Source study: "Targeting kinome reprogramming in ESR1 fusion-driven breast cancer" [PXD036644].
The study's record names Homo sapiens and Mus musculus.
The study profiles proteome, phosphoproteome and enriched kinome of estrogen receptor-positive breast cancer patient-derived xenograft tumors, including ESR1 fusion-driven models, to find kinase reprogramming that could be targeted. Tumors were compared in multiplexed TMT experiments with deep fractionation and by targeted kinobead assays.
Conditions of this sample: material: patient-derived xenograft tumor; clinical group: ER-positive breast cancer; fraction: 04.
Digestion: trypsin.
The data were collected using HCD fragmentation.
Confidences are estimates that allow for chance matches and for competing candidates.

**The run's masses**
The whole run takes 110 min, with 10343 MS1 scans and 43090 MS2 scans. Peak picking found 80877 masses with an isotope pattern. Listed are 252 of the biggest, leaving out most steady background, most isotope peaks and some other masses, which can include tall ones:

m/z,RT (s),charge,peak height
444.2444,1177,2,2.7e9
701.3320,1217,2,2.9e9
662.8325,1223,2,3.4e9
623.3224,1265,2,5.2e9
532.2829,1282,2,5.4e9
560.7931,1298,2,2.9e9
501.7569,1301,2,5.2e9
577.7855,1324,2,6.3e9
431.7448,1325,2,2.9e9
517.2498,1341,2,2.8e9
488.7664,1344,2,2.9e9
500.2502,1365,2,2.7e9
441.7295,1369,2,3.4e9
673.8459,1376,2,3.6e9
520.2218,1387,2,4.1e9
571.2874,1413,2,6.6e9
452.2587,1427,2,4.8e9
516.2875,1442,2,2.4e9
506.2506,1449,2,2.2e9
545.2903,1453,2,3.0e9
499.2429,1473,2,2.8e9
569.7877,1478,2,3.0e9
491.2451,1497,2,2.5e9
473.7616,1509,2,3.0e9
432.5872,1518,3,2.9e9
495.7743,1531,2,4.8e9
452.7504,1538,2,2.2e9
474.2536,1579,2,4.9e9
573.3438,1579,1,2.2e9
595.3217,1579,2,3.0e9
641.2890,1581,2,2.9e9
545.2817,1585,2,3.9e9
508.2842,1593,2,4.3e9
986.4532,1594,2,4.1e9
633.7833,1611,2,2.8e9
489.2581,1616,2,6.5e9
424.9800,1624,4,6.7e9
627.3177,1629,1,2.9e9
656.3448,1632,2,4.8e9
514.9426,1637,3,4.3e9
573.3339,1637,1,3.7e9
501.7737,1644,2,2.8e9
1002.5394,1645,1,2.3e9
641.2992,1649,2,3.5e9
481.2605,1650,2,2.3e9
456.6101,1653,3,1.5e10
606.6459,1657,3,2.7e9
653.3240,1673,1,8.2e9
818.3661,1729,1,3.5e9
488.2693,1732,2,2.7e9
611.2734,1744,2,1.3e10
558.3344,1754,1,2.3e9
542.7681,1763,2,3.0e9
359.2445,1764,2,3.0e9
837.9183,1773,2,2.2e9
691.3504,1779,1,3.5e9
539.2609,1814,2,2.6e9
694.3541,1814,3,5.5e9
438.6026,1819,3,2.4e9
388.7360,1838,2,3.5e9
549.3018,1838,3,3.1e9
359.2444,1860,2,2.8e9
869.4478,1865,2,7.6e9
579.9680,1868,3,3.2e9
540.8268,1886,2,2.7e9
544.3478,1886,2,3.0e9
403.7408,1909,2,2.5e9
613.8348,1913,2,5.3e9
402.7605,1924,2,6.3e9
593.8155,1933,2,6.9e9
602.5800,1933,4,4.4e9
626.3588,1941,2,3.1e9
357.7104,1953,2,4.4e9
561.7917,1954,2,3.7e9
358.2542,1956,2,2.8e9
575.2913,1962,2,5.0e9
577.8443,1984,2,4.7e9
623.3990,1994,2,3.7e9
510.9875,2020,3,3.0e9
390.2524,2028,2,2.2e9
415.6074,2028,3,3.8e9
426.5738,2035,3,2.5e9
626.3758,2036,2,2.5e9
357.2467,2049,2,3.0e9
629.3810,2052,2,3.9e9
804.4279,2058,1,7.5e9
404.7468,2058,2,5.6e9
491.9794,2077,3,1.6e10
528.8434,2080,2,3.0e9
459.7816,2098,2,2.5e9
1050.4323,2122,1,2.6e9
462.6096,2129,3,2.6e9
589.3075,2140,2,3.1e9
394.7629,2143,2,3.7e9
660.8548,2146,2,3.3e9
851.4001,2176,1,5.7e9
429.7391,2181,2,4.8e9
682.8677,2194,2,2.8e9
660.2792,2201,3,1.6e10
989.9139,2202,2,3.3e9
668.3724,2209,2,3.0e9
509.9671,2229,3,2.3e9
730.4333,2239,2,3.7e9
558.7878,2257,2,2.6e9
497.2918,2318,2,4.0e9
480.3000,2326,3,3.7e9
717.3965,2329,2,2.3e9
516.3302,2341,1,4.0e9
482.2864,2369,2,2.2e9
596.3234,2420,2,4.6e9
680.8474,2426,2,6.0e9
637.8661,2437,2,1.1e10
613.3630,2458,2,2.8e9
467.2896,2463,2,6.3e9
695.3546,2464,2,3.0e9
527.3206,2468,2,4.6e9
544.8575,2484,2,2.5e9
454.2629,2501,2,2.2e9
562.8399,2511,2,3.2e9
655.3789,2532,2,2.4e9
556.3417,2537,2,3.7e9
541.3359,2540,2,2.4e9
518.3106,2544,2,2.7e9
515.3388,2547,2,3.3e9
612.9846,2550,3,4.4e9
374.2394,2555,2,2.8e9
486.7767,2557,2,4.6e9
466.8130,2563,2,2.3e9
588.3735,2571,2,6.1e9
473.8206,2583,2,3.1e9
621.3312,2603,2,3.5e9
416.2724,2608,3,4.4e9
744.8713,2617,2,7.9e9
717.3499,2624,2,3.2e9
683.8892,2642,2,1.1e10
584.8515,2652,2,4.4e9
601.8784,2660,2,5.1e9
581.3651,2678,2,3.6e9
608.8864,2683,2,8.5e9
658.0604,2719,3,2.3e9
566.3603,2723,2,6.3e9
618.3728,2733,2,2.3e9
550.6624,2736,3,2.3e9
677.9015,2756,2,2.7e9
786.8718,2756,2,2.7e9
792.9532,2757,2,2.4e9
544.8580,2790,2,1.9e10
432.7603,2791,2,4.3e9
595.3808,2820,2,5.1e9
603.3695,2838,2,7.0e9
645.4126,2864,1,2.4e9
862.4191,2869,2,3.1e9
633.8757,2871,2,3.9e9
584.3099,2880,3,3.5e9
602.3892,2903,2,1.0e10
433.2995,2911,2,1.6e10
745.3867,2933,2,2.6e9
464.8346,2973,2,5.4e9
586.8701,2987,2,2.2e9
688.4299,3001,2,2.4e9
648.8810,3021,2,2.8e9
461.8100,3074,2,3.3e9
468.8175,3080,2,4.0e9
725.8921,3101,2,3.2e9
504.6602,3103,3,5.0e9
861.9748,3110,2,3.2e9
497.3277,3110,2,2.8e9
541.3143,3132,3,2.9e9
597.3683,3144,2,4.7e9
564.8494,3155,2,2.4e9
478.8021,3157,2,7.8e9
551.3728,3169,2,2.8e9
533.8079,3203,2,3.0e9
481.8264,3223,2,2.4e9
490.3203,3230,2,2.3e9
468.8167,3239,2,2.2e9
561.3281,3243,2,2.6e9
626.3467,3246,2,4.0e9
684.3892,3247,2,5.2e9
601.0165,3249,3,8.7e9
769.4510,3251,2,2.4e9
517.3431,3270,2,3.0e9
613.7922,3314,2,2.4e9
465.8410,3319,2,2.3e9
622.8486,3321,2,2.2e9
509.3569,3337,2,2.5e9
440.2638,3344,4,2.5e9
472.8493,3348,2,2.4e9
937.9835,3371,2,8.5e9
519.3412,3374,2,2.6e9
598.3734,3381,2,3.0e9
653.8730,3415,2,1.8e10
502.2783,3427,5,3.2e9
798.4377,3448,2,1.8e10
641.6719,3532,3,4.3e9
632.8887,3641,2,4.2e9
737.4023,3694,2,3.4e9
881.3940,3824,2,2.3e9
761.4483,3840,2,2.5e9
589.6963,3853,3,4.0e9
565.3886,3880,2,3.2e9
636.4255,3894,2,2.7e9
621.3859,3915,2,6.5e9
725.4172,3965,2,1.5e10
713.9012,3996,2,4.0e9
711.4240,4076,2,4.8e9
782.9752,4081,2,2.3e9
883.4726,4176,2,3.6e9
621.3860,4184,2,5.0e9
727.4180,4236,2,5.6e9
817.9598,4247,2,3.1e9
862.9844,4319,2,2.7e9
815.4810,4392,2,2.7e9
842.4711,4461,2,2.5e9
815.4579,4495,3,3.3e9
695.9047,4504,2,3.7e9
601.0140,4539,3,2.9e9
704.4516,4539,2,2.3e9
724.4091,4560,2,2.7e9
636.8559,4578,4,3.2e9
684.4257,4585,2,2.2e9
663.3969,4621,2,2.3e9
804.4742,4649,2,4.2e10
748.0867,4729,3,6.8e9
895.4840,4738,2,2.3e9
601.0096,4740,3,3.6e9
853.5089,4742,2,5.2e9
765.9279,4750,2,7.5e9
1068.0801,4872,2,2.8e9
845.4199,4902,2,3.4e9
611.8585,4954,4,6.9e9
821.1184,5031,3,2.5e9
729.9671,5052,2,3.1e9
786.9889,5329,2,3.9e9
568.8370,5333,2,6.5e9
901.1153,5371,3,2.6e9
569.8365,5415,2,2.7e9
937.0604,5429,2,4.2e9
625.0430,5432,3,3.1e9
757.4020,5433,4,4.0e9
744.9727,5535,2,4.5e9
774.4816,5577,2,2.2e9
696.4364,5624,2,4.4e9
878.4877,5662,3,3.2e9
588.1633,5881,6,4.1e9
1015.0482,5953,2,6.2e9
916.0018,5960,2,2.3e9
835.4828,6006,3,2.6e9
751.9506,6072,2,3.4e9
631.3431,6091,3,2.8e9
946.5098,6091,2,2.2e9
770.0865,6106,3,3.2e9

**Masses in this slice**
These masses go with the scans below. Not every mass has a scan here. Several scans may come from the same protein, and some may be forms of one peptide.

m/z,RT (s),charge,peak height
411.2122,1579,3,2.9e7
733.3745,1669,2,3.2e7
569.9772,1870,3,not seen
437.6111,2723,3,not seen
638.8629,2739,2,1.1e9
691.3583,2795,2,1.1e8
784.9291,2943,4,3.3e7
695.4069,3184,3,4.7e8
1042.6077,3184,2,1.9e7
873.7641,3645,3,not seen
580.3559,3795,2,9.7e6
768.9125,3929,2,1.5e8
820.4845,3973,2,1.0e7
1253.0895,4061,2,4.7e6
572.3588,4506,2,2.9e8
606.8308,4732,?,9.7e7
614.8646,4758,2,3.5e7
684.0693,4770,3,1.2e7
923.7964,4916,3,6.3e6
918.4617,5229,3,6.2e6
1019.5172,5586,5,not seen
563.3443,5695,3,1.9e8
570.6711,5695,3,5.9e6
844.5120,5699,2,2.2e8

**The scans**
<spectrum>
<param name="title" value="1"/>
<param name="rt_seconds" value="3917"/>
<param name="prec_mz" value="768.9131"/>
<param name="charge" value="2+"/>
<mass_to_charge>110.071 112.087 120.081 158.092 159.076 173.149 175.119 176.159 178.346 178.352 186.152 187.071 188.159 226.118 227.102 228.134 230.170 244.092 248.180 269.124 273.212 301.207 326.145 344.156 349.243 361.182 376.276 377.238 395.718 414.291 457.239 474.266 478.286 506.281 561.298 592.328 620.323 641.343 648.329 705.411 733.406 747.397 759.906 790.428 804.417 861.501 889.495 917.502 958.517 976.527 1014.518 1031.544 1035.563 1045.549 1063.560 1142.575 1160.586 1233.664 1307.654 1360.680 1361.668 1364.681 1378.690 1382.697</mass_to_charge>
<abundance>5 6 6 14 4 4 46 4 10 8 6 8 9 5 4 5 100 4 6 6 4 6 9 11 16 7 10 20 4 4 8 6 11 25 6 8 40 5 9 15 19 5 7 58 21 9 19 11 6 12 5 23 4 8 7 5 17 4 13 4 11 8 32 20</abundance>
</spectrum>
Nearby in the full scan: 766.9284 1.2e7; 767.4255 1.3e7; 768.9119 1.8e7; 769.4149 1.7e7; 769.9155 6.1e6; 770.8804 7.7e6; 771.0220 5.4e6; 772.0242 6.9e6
Assigned peaks:
175.119  y1
361.182  y3
474.266  y4
561.298  y5
648.329  y6
747.397  y7
804.417  y8
917.502  y9
1031.544  y10
1160.586  y11
377.238  b1
506.281  b2
620.323  b3
733.406  b4
790.428  b5
889.495  b6
976.527  b7
1063.560  b8
1233.664  b10
158.092  y1-NH3
344.156  y3-NH3
457.239  y4-NH3
1014.518  y10-NH3
1142.575  y11-H2O
958.517  b7-H2O
1045.549  b8-H2O
349.243  a1
478.286  a2
592.328  a3
705.411  a4
861.501  a6
1035.563  a8
759.906  precursor-H2O(2+)
159.076  internal GE-CO
187.071  internal GE
228.134  internal NL
244.092  internal EN
112.087  R-NH3 immonium
120.081  F immonium
230.170  cleaved tag
Peptide: (tmt)-FENLGVSSLGER - 0.99
From: Deoxynucleoside triphosphate triphosphohydrolase SAMHD1 (SAMHD1, Q9Y3Z3, Homo sapiens)

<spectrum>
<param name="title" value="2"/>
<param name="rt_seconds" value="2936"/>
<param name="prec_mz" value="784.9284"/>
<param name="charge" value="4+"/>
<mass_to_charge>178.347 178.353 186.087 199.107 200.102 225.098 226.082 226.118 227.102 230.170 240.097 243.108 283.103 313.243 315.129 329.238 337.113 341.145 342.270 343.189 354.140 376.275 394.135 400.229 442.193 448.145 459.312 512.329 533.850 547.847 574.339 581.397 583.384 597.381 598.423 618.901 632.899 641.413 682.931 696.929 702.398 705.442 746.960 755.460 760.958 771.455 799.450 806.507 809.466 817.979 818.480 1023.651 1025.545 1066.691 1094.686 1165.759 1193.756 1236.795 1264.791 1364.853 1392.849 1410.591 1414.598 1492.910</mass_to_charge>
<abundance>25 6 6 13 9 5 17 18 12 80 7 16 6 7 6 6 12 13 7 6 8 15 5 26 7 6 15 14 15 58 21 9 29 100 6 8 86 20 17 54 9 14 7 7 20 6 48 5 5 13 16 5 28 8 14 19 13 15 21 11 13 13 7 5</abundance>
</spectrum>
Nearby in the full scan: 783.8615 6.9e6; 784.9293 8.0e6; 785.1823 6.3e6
Assigned peaks:
376.275  y1
329.238  b1
598.423  b3
1023.651  b7
512.329  b7(2+)
1094.686  b8
547.847  b8(2+)
1193.756  b9
597.381  b9(2+)
1264.791  b10
632.899  b10(2+)
1392.849  b11
696.929  b11(2+)
760.958  b12(2+)
817.979  b13(2+)
459.312  y2-CH4SO
574.339  y3-CH4SO
702.398  y4-CH4SO
799.450  y5-CH4SO
1025.545  y7-CH4SO
581.397  b3-NH3
806.507  b5-NH3
809.466  b13-NH3(2+)
1066.691  a8
1165.759  a9
1236.795  a10
1364.853  a11
186.087  internal QG
199.107  internal PE-CO
200.102  internal AQ
226.118  internal PQ
227.102  internal PE
243.108  internal QN
315.129  internal QGE
341.145  internal PQD
230.170  cleaved tag
818.480  b13(2+)+i
Peptide: (tmt)-VLRPQVTAVAQQNQGEVPEPQDM(ox)K(tmt) - 0.90
From: Cytoplasmic dynein 1 heavy chain 1 (DYNC1H1, Q14204, Homo sapiens)

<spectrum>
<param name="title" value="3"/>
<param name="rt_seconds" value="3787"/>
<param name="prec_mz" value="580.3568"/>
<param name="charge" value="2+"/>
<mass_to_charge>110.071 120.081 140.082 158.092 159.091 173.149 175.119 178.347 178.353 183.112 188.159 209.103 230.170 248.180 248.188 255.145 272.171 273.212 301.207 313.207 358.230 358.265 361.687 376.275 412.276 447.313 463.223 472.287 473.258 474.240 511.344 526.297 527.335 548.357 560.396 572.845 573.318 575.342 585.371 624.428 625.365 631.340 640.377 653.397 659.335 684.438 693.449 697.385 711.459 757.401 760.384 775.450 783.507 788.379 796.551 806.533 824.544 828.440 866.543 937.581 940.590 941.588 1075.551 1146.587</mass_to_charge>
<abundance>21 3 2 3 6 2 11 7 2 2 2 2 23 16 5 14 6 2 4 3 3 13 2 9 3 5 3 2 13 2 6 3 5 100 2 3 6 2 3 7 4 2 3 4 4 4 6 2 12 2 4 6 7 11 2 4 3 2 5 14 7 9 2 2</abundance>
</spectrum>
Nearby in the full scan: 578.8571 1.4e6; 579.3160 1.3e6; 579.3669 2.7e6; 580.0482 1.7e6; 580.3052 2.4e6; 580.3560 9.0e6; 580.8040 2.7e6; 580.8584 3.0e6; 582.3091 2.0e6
Assigned peaks:
175.119  y1
272.171  y2
472.287  y4
585.371  y5
684.438  y6
783.507  y7
575.342  b3
775.450  b5
158.092  y1-NH3
255.145  y2-NH3
412.276  b2-CH4SO
511.344  b3-CH4SO
624.428  b4-CH4SO
711.459  b5-CH4SO
824.544  b6-CH4SO
548.357  precursor-CH4SO(2+)
230.170  cleaved tag
Peptide: (tmt)-M(ox)VVLSLPR - 0.90
From: Cytoplasmic dynein 1 heavy chain 1 (DYNC1H1, Q14204, Homo sapiens)

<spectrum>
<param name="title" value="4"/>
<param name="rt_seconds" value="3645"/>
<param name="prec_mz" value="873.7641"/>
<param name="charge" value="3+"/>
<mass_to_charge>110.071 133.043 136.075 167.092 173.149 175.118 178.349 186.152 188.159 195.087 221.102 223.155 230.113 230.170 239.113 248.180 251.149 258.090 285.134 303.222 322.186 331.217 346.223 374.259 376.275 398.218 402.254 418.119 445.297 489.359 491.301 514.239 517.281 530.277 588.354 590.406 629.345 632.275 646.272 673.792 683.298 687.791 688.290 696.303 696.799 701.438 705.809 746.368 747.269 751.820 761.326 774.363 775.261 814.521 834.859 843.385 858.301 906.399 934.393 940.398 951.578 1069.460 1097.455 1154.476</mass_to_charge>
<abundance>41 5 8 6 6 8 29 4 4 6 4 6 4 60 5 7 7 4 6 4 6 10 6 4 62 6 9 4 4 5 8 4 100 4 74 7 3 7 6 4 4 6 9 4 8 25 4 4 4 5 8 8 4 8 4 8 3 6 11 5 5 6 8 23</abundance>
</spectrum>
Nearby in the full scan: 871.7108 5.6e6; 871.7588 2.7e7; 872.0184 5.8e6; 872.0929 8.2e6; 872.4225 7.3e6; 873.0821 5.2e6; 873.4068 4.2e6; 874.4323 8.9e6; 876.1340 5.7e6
Assigned peaks:
376.275  y1
491.301  y2
588.354  y3
701.438  y4
814.521  y5
951.578  y6
331.217  b1
402.254  b2
517.281  b3
774.363  b5
934.393  b6
1097.455  b7
1154.476  b8
646.272  b9(2+)
696.799  b10(2+)
687.791  b10-H2O(2+)
751.820  b11-H2O(2+)
303.222  a1
374.259  a2
746.368  a5
906.399  a6
1069.460  a7
167.092  internal GH-CO
195.087  internal GH
221.102  internal HT-H2O
223.155  internal HL-CO
230.113  internal TQ
239.113  internal HT
251.149  internal HL
258.090  internal PC(cam)
285.134  internal FH
398.218  internal FHL
418.119  internal PC(cam)C(cam)
514.239  internal HTQF
775.261  internal PC(cam)C(cam)YGH
110.071  H immonium
133.043  C(cam) immonium
136.075  Y immonium
230.170  cleaved tag
688.290  b10-H2O(2+)+i
Peptide: (tmt)-TADPC(cam)C(cam)YGHTQFHLLPDK(tmt) with an M+1 precursor - 0.65 or (tmt)-TADPC(cam)C(cam)YGHTQ(deam)FHLLPDK(tmt) - 0.25
From: Large ribosomal subunit protein mL65 (MRPS30, Q9NP92, Homo sapiens)

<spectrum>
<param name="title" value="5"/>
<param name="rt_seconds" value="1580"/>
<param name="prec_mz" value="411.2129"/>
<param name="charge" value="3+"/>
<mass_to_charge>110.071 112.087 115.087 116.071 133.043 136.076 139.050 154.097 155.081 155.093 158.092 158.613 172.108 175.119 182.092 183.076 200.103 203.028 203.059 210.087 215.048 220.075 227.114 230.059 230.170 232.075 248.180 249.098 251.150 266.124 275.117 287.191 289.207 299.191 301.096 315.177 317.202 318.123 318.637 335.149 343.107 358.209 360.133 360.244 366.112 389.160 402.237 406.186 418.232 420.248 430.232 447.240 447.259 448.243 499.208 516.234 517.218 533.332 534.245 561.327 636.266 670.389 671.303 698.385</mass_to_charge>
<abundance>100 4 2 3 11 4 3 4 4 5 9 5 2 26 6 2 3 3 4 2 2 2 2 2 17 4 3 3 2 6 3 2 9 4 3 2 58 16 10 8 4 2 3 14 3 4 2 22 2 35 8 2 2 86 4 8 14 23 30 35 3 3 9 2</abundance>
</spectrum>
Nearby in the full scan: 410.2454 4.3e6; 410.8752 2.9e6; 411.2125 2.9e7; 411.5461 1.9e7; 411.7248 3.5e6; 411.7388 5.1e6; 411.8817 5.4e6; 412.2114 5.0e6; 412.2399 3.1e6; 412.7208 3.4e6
Assigned peaks:
175.119  y1
335.149  y2
406.186  y3
534.245  y4
671.303  y5
317.202  b1
448.243  b2
561.327  b3
698.385  b4
158.092  y1-NH3
318.123  y2-NH3
389.160  y3-NH3
516.234  y4-H2O
517.218  y4-NH3
430.232  b2-H2O
289.207  a1
420.248  a2
533.332  a3
670.389  a4
172.108  internal QA-CO
200.103  internal QA
232.075  internal AC(cam)
251.150  internal LH
266.124  internal HQ
360.133  internal QAC(cam)
110.071  H immonium
112.087  R-NH3 immonium
133.043  C(cam) immonium
230.170  cleaved tag
Peptide: (tmt)-SMLHQAC(cam)R - 0.99
From: Cytoplasmic dynein 1 heavy chain 1 (DYNC1H1, Q14204, Homo sapiens)

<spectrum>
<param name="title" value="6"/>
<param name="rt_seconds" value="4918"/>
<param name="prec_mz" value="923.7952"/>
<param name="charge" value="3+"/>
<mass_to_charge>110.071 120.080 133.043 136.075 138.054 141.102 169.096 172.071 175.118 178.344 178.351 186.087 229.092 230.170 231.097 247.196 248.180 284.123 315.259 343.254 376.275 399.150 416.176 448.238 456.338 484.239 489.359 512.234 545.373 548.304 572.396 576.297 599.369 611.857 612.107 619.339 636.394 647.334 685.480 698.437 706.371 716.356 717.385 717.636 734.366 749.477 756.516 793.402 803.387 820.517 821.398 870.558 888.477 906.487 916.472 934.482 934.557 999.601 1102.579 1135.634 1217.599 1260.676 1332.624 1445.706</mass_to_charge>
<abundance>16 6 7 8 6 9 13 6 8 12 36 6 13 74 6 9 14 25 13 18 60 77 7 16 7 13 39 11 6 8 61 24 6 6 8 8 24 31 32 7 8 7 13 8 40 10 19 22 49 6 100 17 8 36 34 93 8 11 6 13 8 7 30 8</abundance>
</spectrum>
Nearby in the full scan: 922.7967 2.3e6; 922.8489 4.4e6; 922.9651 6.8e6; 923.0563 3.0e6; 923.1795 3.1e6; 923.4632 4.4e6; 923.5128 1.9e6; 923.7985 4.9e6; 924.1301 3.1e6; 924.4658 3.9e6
Assigned peaks:
376.275  y1
489.359  y2
636.394  y3
749.477  y4
820.517  y5
934.557  y6
448.238  b1
576.297  b2
647.334  b3
734.366  b4
821.398  b5
934.482  b6
1102.579  b8
1217.599  b9
1332.624  b10
1445.706  b11
572.396  y3-CH4SO
685.480  y4-CH4SO
756.516  y5-CH4SO
870.558  y6-CH4SO
999.601  y7-CH4SO
1260.676  y9-CH4SO
716.356  b4-H2O
803.387  b5-H2O
916.472  b6-H2O
548.304  a2
619.339  a3
706.371  a4
793.402  a5
906.487  a6
141.102  internal PA-CO
169.096  internal PA
186.087  internal NA
231.097  internal TE
284.123  internal PAD
399.150  internal PADD
416.176  internal TENA
512.234  internal PADDL
133.043  C(cam) immonium
230.170  cleaved tag
Peptide: (tmt)-W(diox)QASSLPADDLC(cam)TENAIM(ox)LK(tmt) - 0.90
From: Cytoplasmic dynein 1 heavy chain 1 (DYNC1H1, Q14204, Homo sapiens)

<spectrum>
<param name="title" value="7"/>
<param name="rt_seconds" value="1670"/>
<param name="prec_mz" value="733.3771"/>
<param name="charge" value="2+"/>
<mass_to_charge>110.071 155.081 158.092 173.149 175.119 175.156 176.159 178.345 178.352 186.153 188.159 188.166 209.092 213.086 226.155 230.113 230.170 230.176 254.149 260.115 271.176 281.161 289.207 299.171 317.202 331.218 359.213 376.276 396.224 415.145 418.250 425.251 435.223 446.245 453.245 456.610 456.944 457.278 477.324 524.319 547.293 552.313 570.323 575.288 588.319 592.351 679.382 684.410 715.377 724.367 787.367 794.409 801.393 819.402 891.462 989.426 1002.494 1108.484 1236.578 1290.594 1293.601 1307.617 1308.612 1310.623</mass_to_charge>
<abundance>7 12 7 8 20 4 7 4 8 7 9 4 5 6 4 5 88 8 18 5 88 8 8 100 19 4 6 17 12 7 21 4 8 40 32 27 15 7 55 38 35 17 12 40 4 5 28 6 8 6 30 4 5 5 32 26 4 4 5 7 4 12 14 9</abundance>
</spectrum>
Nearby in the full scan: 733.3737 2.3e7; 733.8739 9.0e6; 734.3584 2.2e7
Assigned peaks:
376.276  y1
477.324  y2
592.351  y3
679.382  y4
794.409  y5
891.462  y6
317.202  b1
446.245  b2
575.288  b3
787.367  b5
989.426  b7
1002.494  y7-H2O
289.207  a1
418.250  a2
547.293  a3
724.367  precursor-H2O(2+)
415.145  internal PDSD
230.170  cleaved tag
Peptide: (tmt)-SEEPDSDTK(tmt) - 0.90
From: E3 SUMO-protein ligase RanBP2 (Ranbp2, Q9ERU9, Mus musculus)

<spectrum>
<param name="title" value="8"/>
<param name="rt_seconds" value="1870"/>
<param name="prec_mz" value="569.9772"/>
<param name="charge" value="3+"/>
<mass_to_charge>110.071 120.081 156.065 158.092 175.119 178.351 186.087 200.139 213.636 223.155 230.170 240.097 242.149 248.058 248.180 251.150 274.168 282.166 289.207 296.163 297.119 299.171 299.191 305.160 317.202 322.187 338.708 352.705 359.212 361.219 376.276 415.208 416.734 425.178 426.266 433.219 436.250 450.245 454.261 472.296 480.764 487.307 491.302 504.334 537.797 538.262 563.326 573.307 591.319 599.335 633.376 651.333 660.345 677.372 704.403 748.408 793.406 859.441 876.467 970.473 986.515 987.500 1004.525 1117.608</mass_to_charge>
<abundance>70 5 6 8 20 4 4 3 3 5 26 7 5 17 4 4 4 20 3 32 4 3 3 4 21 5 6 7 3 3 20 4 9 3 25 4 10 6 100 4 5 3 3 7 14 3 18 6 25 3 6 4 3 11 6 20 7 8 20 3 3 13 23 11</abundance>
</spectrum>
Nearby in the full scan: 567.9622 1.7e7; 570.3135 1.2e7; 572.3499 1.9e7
Assigned peaks:
175.119  y1
322.187  y2
450.245  y3
563.326  y4
282.166  y4(2+)
677.372  y5
748.408  y6
876.467  y7
1004.525  y8
1117.608  y9
317.202  b1
454.261  b2
591.319  b3
296.163  b3(2+)
704.403  b4
352.705  b4(2+)
416.734  b5(2+)
480.764  b6(2+)
573.307  b8(2+)
158.092  y1-NH3
305.160  y2-NH3
433.219  y3-NH3
660.345  y5-NH3
859.441  y7-NH3
987.500  y8-NH3
436.250  b2-H2O
289.207  a1
426.266  a2
186.087  internal AN
223.155  internal HL-CO
242.149  internal LQ
251.150  internal HL
299.171  internal ANI
110.071  H immonium
120.081  F immonium
230.170  cleaved tag
Peptide: (tmt)-SHHLQQANIQFR - 0.99
From: Cytoplasmic dynein 1 heavy chain 1 (DYNC1H1, Q14204, Homo sapiens)

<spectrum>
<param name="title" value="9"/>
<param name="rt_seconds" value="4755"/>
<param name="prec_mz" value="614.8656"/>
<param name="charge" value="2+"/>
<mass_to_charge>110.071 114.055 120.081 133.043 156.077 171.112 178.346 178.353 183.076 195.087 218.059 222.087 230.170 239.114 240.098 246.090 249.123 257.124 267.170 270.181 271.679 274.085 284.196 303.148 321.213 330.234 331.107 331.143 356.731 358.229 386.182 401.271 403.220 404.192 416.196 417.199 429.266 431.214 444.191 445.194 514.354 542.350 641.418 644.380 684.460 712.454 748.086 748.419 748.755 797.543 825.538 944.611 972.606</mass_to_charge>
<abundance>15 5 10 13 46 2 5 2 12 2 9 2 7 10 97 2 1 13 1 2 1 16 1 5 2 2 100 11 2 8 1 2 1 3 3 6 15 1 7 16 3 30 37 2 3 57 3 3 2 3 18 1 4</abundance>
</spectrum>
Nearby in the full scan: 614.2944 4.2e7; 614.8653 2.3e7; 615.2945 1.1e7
Assigned peaks:
156.077  y1
257.124  y2
404.192  y3
358.229  b1
429.266  b2
542.350  b3
641.418  b4
712.454  b5
825.538  b6
972.606  b7
239.114  y2-H2O
386.182  y3-H2O
330.234  a1
401.271  a2
514.354  a3
684.460  a5
797.543  a6
944.611  a7
171.112  internal VA
249.123  internal FT
284.196  internal ALV
110.071  H immonium
120.081  F immonium
230.170  cleaved tag
Peptide: (tmt)-QALVAIFTH - 0.99
From: Cytoplasmic dynein 1 heavy chain 1 (DYNC1H1, Q14204, Homo sapiens)

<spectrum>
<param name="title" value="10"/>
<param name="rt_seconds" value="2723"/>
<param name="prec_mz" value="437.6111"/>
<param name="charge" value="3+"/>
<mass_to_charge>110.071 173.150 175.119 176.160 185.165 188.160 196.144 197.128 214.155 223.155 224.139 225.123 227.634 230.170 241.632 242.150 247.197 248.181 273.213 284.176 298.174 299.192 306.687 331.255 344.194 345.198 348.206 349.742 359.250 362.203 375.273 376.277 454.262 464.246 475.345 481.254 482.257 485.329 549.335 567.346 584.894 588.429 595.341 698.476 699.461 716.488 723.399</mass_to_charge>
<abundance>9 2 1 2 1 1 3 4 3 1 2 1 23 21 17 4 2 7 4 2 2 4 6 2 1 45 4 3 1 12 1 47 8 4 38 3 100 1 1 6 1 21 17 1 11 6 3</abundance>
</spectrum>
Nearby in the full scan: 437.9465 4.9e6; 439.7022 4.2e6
Assigned peaks:
376.277  y1
475.345  y2
588.429  y3
716.488  y4
345.198  b1
482.257  b2
241.632  b2(2+)
595.341  b3
298.174  b3(2+)
723.399  b4
362.203  b4(2+)
359.250  y1-NH3
698.476  y4-H2O
699.461  y4-NH3
464.246  b2-H2O
454.262  a2
567.346  a3
214.155  internal IQ-CO
242.150  internal IQ
110.071  H immonium
230.170  cleaved tag
Peptide: (tmt)-N(deam)HIQLVK(tmt) - 0.99
From: Diablo IAP-binding mitochondrial protein (DIABLO, Q9NR28, Homo sapiens)

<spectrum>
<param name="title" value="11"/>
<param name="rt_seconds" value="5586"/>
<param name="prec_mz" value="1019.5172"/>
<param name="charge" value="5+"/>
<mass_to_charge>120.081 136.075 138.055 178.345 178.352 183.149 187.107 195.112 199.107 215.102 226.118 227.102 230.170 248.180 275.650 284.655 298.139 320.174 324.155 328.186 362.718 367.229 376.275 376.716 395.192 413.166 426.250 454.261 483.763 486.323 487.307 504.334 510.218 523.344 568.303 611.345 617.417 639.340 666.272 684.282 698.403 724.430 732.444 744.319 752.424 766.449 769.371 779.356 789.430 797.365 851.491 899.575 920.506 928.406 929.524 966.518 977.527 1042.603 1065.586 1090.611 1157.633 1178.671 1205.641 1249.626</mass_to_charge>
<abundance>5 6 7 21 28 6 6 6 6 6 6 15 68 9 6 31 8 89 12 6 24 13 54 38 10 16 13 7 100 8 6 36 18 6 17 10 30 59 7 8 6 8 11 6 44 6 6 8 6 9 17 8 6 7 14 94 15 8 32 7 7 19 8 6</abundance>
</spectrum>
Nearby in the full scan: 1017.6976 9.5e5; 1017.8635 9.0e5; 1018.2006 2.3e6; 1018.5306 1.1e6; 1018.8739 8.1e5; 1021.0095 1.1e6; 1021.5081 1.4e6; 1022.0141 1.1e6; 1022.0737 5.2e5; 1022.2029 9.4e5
Assigned peaks:
376.275  y1
504.334  y2
617.417  y3
732.444  y4
920.506  y6
367.229  b1
454.261  b2
568.303  b3
284.655  b3(2+)
639.340  b4
320.174  b4(2+)
752.424  b5
376.716  b5(2+)
851.491  b6
426.250  b6(2+)
966.518  b7
483.763  b7(2+)
1065.586  b8
1178.671  b9
486.323  y2-H2O
487.307  y2-NH3
275.650  b3-H2O(2+)
611.345  a4
724.430  a5
187.107  internal VD-CO
195.112  internal PP
199.107  internal PE-CO
215.102  internal VD
227.102  internal PE
298.139  internal PEA
324.155  internal PPE
328.186  internal LVD
395.192  internal PPEA
413.166  internal PEAD
510.218  internal PPEAD
698.403  internal DQK(tmt)P
136.075  Y immonium
230.170  cleaved tag
Peptide: (tmt)-HSNALVDVLPPEADSSIM(ox)M(ox)LTSDQK(tmt)PDVMYADIVGMDIQK(tmt) - 0.30 or (tmt)-HSNALVDVLPPEADSSIM(ox)MLTSDQK(tmt)PDVM(ox)YADIVGMDIQK(tmt) - 0.25 or (tmt)-HSNALVDVLPPEADSSIMM(ox)LTSDQK(tmt)PDVM(ox)YADIVGMDIQK(tmt) - 0.25
From: 26S proteasome regulatory subunit 6B (Psmc4, Q3TUN5, Mus musculus)

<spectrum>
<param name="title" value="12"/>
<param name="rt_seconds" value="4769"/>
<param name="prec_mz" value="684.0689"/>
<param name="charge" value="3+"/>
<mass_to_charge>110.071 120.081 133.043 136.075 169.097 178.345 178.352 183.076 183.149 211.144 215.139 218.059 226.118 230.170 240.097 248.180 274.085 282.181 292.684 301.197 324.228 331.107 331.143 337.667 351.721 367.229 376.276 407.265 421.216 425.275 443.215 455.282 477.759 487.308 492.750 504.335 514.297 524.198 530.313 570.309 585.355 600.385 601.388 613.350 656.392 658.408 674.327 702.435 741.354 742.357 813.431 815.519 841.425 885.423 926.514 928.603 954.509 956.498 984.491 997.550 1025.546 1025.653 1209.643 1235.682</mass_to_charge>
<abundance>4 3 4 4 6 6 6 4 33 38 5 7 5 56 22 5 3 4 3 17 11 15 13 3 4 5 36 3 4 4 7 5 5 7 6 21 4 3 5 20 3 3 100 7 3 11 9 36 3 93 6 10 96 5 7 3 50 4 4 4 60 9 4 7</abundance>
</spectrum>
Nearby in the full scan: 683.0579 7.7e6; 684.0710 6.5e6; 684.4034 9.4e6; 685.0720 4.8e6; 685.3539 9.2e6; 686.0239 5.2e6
Assigned peaks:
376.276  y1
504.335  y2
601.388  y3
301.197  y3(2+)
702.435  y4
351.721  y4(2+)
815.519  y5
928.603  y6
1025.653  y7
455.282  b2
570.309  b3
742.357  b5
841.425  b6
954.509  b7
1025.546  b8
1235.682  b10
487.308  y2-NH3
292.684  y3-NH3(2+)
813.431  a6
926.514  a7
997.550  a8
169.097  internal AP
183.149  internal PL-CO
211.144  internal PL
215.139  internal IT
226.118  internal PQ
282.181  internal IAP
324.228  internal PLI
425.275  internal PLIT
230.170  cleaved tag
Peptide: (tmt)-PQDGDVIAPLITPQK(tmt) - 0.99
From: Deoxynucleoside triphosphate triphosphohydrolase SAMHD1 (SAMHD1, Q9Y3Z3, Homo sapiens)

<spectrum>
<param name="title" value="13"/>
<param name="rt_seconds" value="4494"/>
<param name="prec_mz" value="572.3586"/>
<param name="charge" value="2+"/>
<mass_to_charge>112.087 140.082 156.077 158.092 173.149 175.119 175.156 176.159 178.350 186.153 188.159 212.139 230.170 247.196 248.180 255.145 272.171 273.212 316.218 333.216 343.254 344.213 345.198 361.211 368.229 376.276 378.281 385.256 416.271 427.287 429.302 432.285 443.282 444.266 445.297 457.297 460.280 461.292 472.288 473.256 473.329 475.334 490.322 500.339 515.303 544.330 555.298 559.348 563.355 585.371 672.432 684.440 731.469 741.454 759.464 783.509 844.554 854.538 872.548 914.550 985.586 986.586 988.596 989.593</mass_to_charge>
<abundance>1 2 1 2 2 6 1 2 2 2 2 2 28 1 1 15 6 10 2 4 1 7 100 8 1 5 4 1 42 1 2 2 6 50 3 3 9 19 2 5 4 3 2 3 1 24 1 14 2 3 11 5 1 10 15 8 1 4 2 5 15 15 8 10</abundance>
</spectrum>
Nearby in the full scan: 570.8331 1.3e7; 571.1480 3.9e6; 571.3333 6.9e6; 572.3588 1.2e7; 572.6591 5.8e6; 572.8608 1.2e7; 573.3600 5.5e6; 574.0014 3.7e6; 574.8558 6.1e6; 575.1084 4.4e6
Relative to scan 3, this peptide measures about 16.00 Da lighter. The peaks in common include that scan's y1, y2, y4, y5, y6 and y7. Shifted by that mass: scan 3's b3 to 559.348, b5 to 759.464.
Assigned peaks:
175.119  y1
272.171  y2
385.256  y3
472.288  y4
585.371  y5
684.440  y6
783.509  y7
361.211  b1
460.280  b2
559.348  b3
672.432  b4
759.464  b5
872.548  b6
158.092  y1-NH3
255.145  y2-NH3
368.229  y3-NH3
741.454  b5-H2O
854.538  b6-H2O
333.216  a1
432.285  a2
731.469  a5
844.554  a6
563.355  precursor-H2O(2+)
112.087  R-NH3 immonium
230.170  cleaved tag
Peptide: (tmt)-MVVLSLPR - 0.99
From: Cytoplasmic dynein 1 heavy chain 1 (DYNC1H1, Q14204, Homo sapiens)

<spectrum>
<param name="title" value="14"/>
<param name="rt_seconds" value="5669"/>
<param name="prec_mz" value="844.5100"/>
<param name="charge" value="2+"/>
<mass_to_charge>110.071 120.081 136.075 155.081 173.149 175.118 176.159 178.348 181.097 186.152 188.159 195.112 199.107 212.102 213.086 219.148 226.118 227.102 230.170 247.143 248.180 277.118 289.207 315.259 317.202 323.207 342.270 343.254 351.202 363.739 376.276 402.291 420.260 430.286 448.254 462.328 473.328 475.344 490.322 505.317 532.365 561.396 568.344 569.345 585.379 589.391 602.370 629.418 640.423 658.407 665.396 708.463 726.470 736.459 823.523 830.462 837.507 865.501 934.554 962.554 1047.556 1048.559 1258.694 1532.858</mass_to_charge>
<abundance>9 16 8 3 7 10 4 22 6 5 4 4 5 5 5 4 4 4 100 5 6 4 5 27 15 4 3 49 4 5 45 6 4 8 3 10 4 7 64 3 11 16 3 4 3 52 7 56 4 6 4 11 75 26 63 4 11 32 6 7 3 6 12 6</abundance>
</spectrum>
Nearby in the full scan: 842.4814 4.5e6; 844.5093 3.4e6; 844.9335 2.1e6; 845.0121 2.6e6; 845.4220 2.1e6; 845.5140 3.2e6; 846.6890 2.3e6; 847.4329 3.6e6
Assigned peaks:
376.276  y1
475.344  y2
532.365  y3
629.418  y4
726.470  y5
363.739  y5(2+)
823.523  y6
343.254  b1
490.322  b2
589.391  b3
736.459  b4
865.501  b5
962.554  b6
934.554  y7-H2O
315.259  a1
462.328  a2
561.396  a3
708.463  a4
837.507  a5
155.081  internal PG
195.112  internal PP
199.107  internal EP-CO
219.148  internal FV-CO
227.102  internal EP
247.143  internal FV
277.118  internal FE
351.202  internal PPGV
448.254  internal PPPGV
120.081  F immonium
230.170  cleaved tag
Peptide: (tmt)-IFVFEPPPGVK(tmt) - 0.99
From: Cytoplasmic dynein 1 heavy chain 1 (DYNC1H1, Q14204, Homo sapiens)

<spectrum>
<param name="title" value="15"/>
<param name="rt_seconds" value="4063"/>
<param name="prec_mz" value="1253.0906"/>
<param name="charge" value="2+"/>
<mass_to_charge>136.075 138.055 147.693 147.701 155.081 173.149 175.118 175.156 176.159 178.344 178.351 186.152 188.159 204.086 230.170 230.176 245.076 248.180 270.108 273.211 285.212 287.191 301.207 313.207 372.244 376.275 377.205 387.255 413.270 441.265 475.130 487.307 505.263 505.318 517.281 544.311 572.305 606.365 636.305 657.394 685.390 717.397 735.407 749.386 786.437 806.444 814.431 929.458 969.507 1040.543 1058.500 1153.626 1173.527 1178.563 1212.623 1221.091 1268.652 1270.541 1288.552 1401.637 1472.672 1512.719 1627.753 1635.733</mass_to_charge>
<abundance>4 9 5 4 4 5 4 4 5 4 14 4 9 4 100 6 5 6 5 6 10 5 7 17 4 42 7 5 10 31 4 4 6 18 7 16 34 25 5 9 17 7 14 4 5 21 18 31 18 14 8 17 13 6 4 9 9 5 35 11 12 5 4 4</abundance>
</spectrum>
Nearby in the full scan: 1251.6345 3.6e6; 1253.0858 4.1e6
Assigned peaks:
376.275  y1
505.318  y2
606.365  y3
735.407  y4
806.444  y5
969.507  y6
1040.543  y7
1153.626  y8
1268.652  y9
1512.719  y11
1627.753  y12
377.205  b1
505.263  b2
636.305  b3
749.386  b4
487.307  y2-H2O
717.397  y4-H2O
441.265  b2-CH4SO
572.305  b3-CH4SO
685.390  b4-CH4SO
814.431  b5-CH4SO
929.458  b6-CH4SO
1058.500  b7-CH4SO
1173.527  b8-CH4SO
1288.552  b9-CH4SO
1401.637  b10-CH4SO
1472.672  b11-CH4SO
1635.733  b12-CH4SO
1221.091  precursor-CH4SO(2+)
475.130  internal DEDD
136.075  Y immonium
230.170  cleaved tag
Peptide: (tmt)-M(ox)QMLEDEDDLAYAETEK(tmt) - 0.99
From: Cytoplasmic dynein 1 heavy chain 1 (DYNC1H1, Q14204, Homo sapiens)

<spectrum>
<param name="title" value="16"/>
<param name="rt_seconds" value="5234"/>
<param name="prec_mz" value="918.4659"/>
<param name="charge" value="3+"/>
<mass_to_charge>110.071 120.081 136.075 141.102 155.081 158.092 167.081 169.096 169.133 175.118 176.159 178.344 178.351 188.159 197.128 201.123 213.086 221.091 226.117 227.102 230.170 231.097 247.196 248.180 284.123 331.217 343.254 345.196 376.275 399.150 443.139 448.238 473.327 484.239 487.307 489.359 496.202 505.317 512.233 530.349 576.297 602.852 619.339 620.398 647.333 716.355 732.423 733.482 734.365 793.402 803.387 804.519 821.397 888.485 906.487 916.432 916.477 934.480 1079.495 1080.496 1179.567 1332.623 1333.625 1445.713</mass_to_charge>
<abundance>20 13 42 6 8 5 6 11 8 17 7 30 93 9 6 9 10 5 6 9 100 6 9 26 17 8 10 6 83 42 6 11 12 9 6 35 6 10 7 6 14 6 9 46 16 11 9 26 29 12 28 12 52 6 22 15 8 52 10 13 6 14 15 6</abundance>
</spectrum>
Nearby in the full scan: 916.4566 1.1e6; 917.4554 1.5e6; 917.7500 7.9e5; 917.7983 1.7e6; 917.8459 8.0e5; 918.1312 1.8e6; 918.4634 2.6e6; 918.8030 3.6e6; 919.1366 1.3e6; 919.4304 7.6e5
Compared with scan 6, the neutral mass is about 15.99 Da lighter. The peaks in common include that scan's b3, b4, b5, b6, b10, b11, y1 and y2. Shifted by that mass: that scan's y3 to 620.398, y4 to 733.482, y5 to 804.519.
Assigned peaks:
376.275  y1
489.359  y2
620.398  y3
733.482  y4
804.519  y5
448.238  b1
576.297  b2
647.333  b3
734.365  b4
821.397  b5
934.480  b6
1332.623  b10
1445.713  b11
716.355  b4-H2O
803.387  b5-H2O
916.477  b6-H2O
619.339  a3
793.402  a5
906.487  a6
284.123  internal PAD
399.150  internal PADD
512.233  internal PADDL
230.170  cleaved tag
1333.625  b10+i
Peptide: (tmt)-W(diox)QASSLPADDLC(cam)TENAIMLK(tmt) - 0.90
From: Cytoplasmic dynein 1 heavy chain 1 (DYNC1H1, Q14204, Homo sapiens)

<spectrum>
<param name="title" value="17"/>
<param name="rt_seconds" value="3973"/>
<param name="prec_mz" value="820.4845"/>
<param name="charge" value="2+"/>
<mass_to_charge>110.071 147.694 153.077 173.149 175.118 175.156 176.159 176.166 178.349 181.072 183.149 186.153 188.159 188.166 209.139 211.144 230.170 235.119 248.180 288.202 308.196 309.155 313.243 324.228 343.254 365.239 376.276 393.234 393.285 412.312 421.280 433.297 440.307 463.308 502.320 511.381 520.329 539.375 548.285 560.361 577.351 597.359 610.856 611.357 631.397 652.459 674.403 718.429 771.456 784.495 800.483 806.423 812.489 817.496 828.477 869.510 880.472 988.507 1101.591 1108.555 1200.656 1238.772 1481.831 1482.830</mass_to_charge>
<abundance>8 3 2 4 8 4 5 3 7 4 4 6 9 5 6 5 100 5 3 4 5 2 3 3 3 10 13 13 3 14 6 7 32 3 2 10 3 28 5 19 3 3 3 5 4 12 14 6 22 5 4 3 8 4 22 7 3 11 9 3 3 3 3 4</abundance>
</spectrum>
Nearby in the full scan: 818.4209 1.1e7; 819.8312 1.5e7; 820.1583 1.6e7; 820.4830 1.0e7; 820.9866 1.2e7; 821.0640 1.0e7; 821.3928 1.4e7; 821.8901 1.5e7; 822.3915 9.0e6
Assigned peaks:
376.276  y1
433.297  y2
520.329  y3
577.351  y4
674.403  y5
771.456  y6
828.477  y7
988.507  y8
1101.591  y9
1200.656  y10
440.307  b2
539.375  b3
652.459  b4
812.489  b5
869.510  b6
502.320  y3-H2O
412.312  a2
511.381  a3
784.495  a5
309.155  internal GPPG
230.170  cleaved tag
Peptide: (tmt)-PLVLC(cam)GPPGSGK(tmt) - 0.99
From: Cytoplasmic dynein 1 heavy chain 1 (DYNC1H1, Q14204, Homo sapiens)

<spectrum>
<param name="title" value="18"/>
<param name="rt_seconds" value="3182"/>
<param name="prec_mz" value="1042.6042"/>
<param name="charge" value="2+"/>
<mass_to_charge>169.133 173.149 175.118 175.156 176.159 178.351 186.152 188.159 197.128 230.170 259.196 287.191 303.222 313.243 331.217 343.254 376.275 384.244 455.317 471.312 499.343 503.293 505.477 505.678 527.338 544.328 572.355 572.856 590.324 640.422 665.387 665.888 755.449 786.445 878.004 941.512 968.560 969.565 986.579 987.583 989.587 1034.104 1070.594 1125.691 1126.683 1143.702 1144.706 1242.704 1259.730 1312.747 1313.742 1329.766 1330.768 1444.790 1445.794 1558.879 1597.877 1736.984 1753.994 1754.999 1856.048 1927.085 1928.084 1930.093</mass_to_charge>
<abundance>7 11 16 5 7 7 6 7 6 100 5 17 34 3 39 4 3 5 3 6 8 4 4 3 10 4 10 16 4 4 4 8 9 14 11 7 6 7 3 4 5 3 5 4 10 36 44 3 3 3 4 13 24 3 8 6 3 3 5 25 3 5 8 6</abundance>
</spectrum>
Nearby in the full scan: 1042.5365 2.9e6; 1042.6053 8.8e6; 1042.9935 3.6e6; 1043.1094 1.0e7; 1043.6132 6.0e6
Assigned peaks:
175.118  y1
503.293  y4
590.324  y5
786.445  y7
1143.702  y8
572.355  y8(2+)
1329.766  y10
665.387  y10(2+)
1444.790  y11
1753.994  y14
331.217  b1
527.338  b3
640.422  b4
755.449  b5
941.512  b7
1125.691  y8-H2O
1126.683  y8-NH3
1312.747  y10-NH3
1736.984  y14-NH3
303.222  a1
499.343  a3
1034.104  precursor-NH3(2+)
544.328  internal ADK(tmt)
230.170  cleaved tag
1144.706  y8+i
1313.742  y10-NH3+i
Peptide: (tmt)-TPVIDADK(tmt)PVSSQLR - 0.99
From: Cytoplasmic dynein 1 heavy chain 1 (DYNC1H1, Q14204, Homo sapiens)

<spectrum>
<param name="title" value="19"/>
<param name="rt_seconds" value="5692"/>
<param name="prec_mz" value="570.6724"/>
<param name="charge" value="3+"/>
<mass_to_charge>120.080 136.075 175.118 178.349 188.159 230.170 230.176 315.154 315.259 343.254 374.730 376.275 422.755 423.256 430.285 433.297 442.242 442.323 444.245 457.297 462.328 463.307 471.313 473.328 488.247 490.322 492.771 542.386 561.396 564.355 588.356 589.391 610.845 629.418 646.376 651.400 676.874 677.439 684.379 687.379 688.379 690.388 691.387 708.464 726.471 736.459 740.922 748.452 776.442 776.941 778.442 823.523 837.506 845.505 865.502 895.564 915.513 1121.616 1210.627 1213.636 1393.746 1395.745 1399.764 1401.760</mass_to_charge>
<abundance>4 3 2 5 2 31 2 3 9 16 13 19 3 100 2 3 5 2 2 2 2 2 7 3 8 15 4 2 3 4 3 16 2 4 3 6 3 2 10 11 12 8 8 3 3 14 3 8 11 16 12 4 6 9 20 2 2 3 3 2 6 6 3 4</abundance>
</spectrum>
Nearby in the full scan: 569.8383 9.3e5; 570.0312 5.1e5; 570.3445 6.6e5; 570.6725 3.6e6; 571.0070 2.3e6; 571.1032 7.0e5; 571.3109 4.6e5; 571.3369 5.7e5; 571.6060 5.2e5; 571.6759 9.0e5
Assigned peaks: -
Peptide: not identified

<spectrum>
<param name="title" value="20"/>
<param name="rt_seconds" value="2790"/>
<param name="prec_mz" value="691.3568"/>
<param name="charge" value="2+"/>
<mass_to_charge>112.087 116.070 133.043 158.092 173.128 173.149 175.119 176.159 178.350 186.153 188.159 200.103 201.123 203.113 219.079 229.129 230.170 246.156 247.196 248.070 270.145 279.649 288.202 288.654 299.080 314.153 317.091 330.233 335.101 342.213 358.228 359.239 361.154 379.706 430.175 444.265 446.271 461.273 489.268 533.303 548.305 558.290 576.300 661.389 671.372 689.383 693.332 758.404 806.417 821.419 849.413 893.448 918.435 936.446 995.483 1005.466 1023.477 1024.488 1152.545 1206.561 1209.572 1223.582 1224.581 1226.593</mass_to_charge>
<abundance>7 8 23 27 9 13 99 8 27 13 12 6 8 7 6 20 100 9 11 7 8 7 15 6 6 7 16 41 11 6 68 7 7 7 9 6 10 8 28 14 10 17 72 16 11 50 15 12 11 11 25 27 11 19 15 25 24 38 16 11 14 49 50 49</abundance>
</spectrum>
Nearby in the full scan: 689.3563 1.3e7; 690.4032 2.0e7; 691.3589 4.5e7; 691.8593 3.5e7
Assigned peaks:
175.119  y1
246.156  y2
359.239  y3
446.271  y4
533.303  y5
693.332  y6
806.417  y7
893.448  y8
1024.488  y9
358.228  b1
489.268  b2
576.300  b3
689.383  b4
849.413  b5
936.446  b6
1023.477  b7
158.092  y1-NH3
229.129  y2-NH3
342.213  y3-NH3
558.290  b3-H2O
671.372  b4-H2O
918.435  b6-H2O
1005.466  b7-H2O
330.233  a1
461.273  a2
548.305  a3
661.389  a4
821.419  a5
995.483  a7
173.128  internal SI-CO
201.123  internal SI
219.079  internal MS
248.070  internal C(cam)S
317.091  internal C(cam)SS-H2O
335.101  internal C(cam)SS
361.154  internal SIC(cam)
112.087  R-NH3 immonium
133.043  C(cam) immonium
230.170  cleaved tag
Peptide: (tmt)-QMSIC(cam)SSLAR - 0.99
From: 3'(2'),5'-bisphosphate nucleotidase 1 (BPNT1, O95861, Homo sapiens)

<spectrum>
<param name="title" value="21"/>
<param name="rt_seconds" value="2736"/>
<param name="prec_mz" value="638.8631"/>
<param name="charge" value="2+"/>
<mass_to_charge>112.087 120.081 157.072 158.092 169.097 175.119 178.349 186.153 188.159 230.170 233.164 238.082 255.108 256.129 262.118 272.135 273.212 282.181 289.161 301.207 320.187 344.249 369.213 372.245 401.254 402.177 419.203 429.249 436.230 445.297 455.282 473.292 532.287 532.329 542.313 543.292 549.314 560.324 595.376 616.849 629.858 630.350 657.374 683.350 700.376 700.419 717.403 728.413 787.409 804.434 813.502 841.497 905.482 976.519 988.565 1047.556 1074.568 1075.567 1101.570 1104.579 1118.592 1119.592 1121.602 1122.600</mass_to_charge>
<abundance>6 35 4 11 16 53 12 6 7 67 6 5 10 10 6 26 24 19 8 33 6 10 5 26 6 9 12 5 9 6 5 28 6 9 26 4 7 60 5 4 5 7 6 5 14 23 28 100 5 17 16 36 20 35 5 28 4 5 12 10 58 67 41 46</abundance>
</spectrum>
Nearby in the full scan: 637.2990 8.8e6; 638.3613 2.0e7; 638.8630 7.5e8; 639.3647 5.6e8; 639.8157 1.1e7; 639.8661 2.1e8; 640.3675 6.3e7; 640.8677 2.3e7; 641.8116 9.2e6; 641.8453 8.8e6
Assigned peaks:
175.119  y1
289.161  y2
436.230  y3
549.314  y4
717.403  y6
804.434  y7
905.482  y8
976.519  y9
301.207  b1
372.245  b2
473.292  b3
560.324  b4
657.374  b5
728.413  b6
841.497  b7
988.565  b8
158.092  y1-NH3
272.135  y2-NH3
419.203  y3-NH3
532.287  y4-NH3
700.376  y6-NH3
787.409  y7-NH3
455.282  b3-H2O
542.313  b4-H2O
273.212  a1
344.249  a2
445.297  a3
532.329  a4
700.419  a6
813.502  a7
629.858  precursor-H2O(2+)
630.350  precursor-NH3(2+)
169.097  internal PA
256.129  internal SPA
262.118  internal FN
282.181  internal PAL
369.213  internal SPAL
429.249  internal PALF
543.292  internal PALFN
112.087  R-NH3 immonium
120.081  F immonium
230.170  cleaved tag
Peptide: (tmt)-AATSPALFNR - 0.99
From: Cytoplasmic dynein 1 heavy chain 1 (DYNC1H1, Q14204, Homo sapiens)

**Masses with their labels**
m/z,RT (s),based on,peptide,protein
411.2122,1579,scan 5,(tmt)-SMLHQAC(cam)R,DYNC1H1
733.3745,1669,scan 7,(tmt)-SEEPDSDTK(tmt),Ranbp2
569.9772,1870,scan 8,(tmt)-SHHLQQANIQFR,DYNC1H1
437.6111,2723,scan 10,(tmt)-N(deam)HIQLVK(tmt),DIABLO
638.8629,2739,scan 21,(tmt)-AATSPALFNR,DYNC1H1
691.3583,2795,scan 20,(tmt)-QMSIC(cam)SSLAR,BPNT1
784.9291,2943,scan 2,(tmt)-VLRPQVTAVAQQNQGEVPEPQDM(ox)K(tmt),DYNC1H1
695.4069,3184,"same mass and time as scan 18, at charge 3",(tmt)-TPVIDADK(tmt)PVSSQLR,DYNC1H1
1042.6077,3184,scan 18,(tmt)-TPVIDADK(tmt)PVSSQLR,DYNC1H1
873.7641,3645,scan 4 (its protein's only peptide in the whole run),(tmt)-TADPC(cam)C(cam)YGHTQFHLLPDK(tmt) with an M+1 precursor (uncertain),MRPS30 (rests on one peptide)
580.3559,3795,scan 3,(tmt)-M(ox)VVLSLPR,DYNC1H1
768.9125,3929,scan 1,(tmt)-FENLGVSSLGER,SAMHD1
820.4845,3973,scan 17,(tmt)-PLVLC(cam)GPPGSGK(tmt),DYNC1H1
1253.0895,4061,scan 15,(tmt)-M(ox)QMLEDEDDLAYAETEK(tmt),DYNC1H1
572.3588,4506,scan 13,(tmt)-MVVLSLPR,DYNC1H1
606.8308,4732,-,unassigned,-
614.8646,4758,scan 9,(tmt)-QALVAIFTH,DYNC1H1
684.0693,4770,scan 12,(tmt)-PQDGDVIAPLITPQK(tmt),SAMHD1
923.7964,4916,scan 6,(tmt)-W(diox)QASSLPADDLC(cam)TENAIM(ox)LK(tmt),DYNC1H1
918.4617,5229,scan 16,(tmt)-W(diox)QASSLPADDLC(cam)TENAIMLK(tmt),DYNC1H1
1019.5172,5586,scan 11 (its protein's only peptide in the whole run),(tmt)-HSNALVDVLPPEADSSIM(ox)M(ox)LTSDQK(tmt)PDVMYADIVGMDIQK(tmt) (site uncertain),Psmc4 (rests on one peptide)
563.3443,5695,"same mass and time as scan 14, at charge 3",(tmt)-IFVFEPPPGVK(tmt),DYNC1H1
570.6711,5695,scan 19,unassigned,-
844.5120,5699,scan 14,(tmt)-IFVFEPPPGVK(tmt),DYNC1H1

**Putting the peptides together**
- Scans 1 and 12: 2 peptides of Deoxynucleoside triphosphate triphosphohydrolase SAMHD1 (SAMHD1, Q9Y3Z3, Homo sapiens). These scans cover residues 86-97 and 581-595 of its 626 residues.
- Scans 2, 3, 5, 6, 8, 9, 13, 14, 15, 16, 17, 18 and 21: 11 peptides of Cytoplasmic dynein 1 heavy chain 1 (DYNC1H1, Q14204, Homo sapiens). These scans cover residues 122-136, 355-363, 483-506, 991-998, 2460-2467, 2590-2601, 3079-3088, 3533-3544, 3562-3581, 4144-4154 and 4346-4362 of its 4646 residues.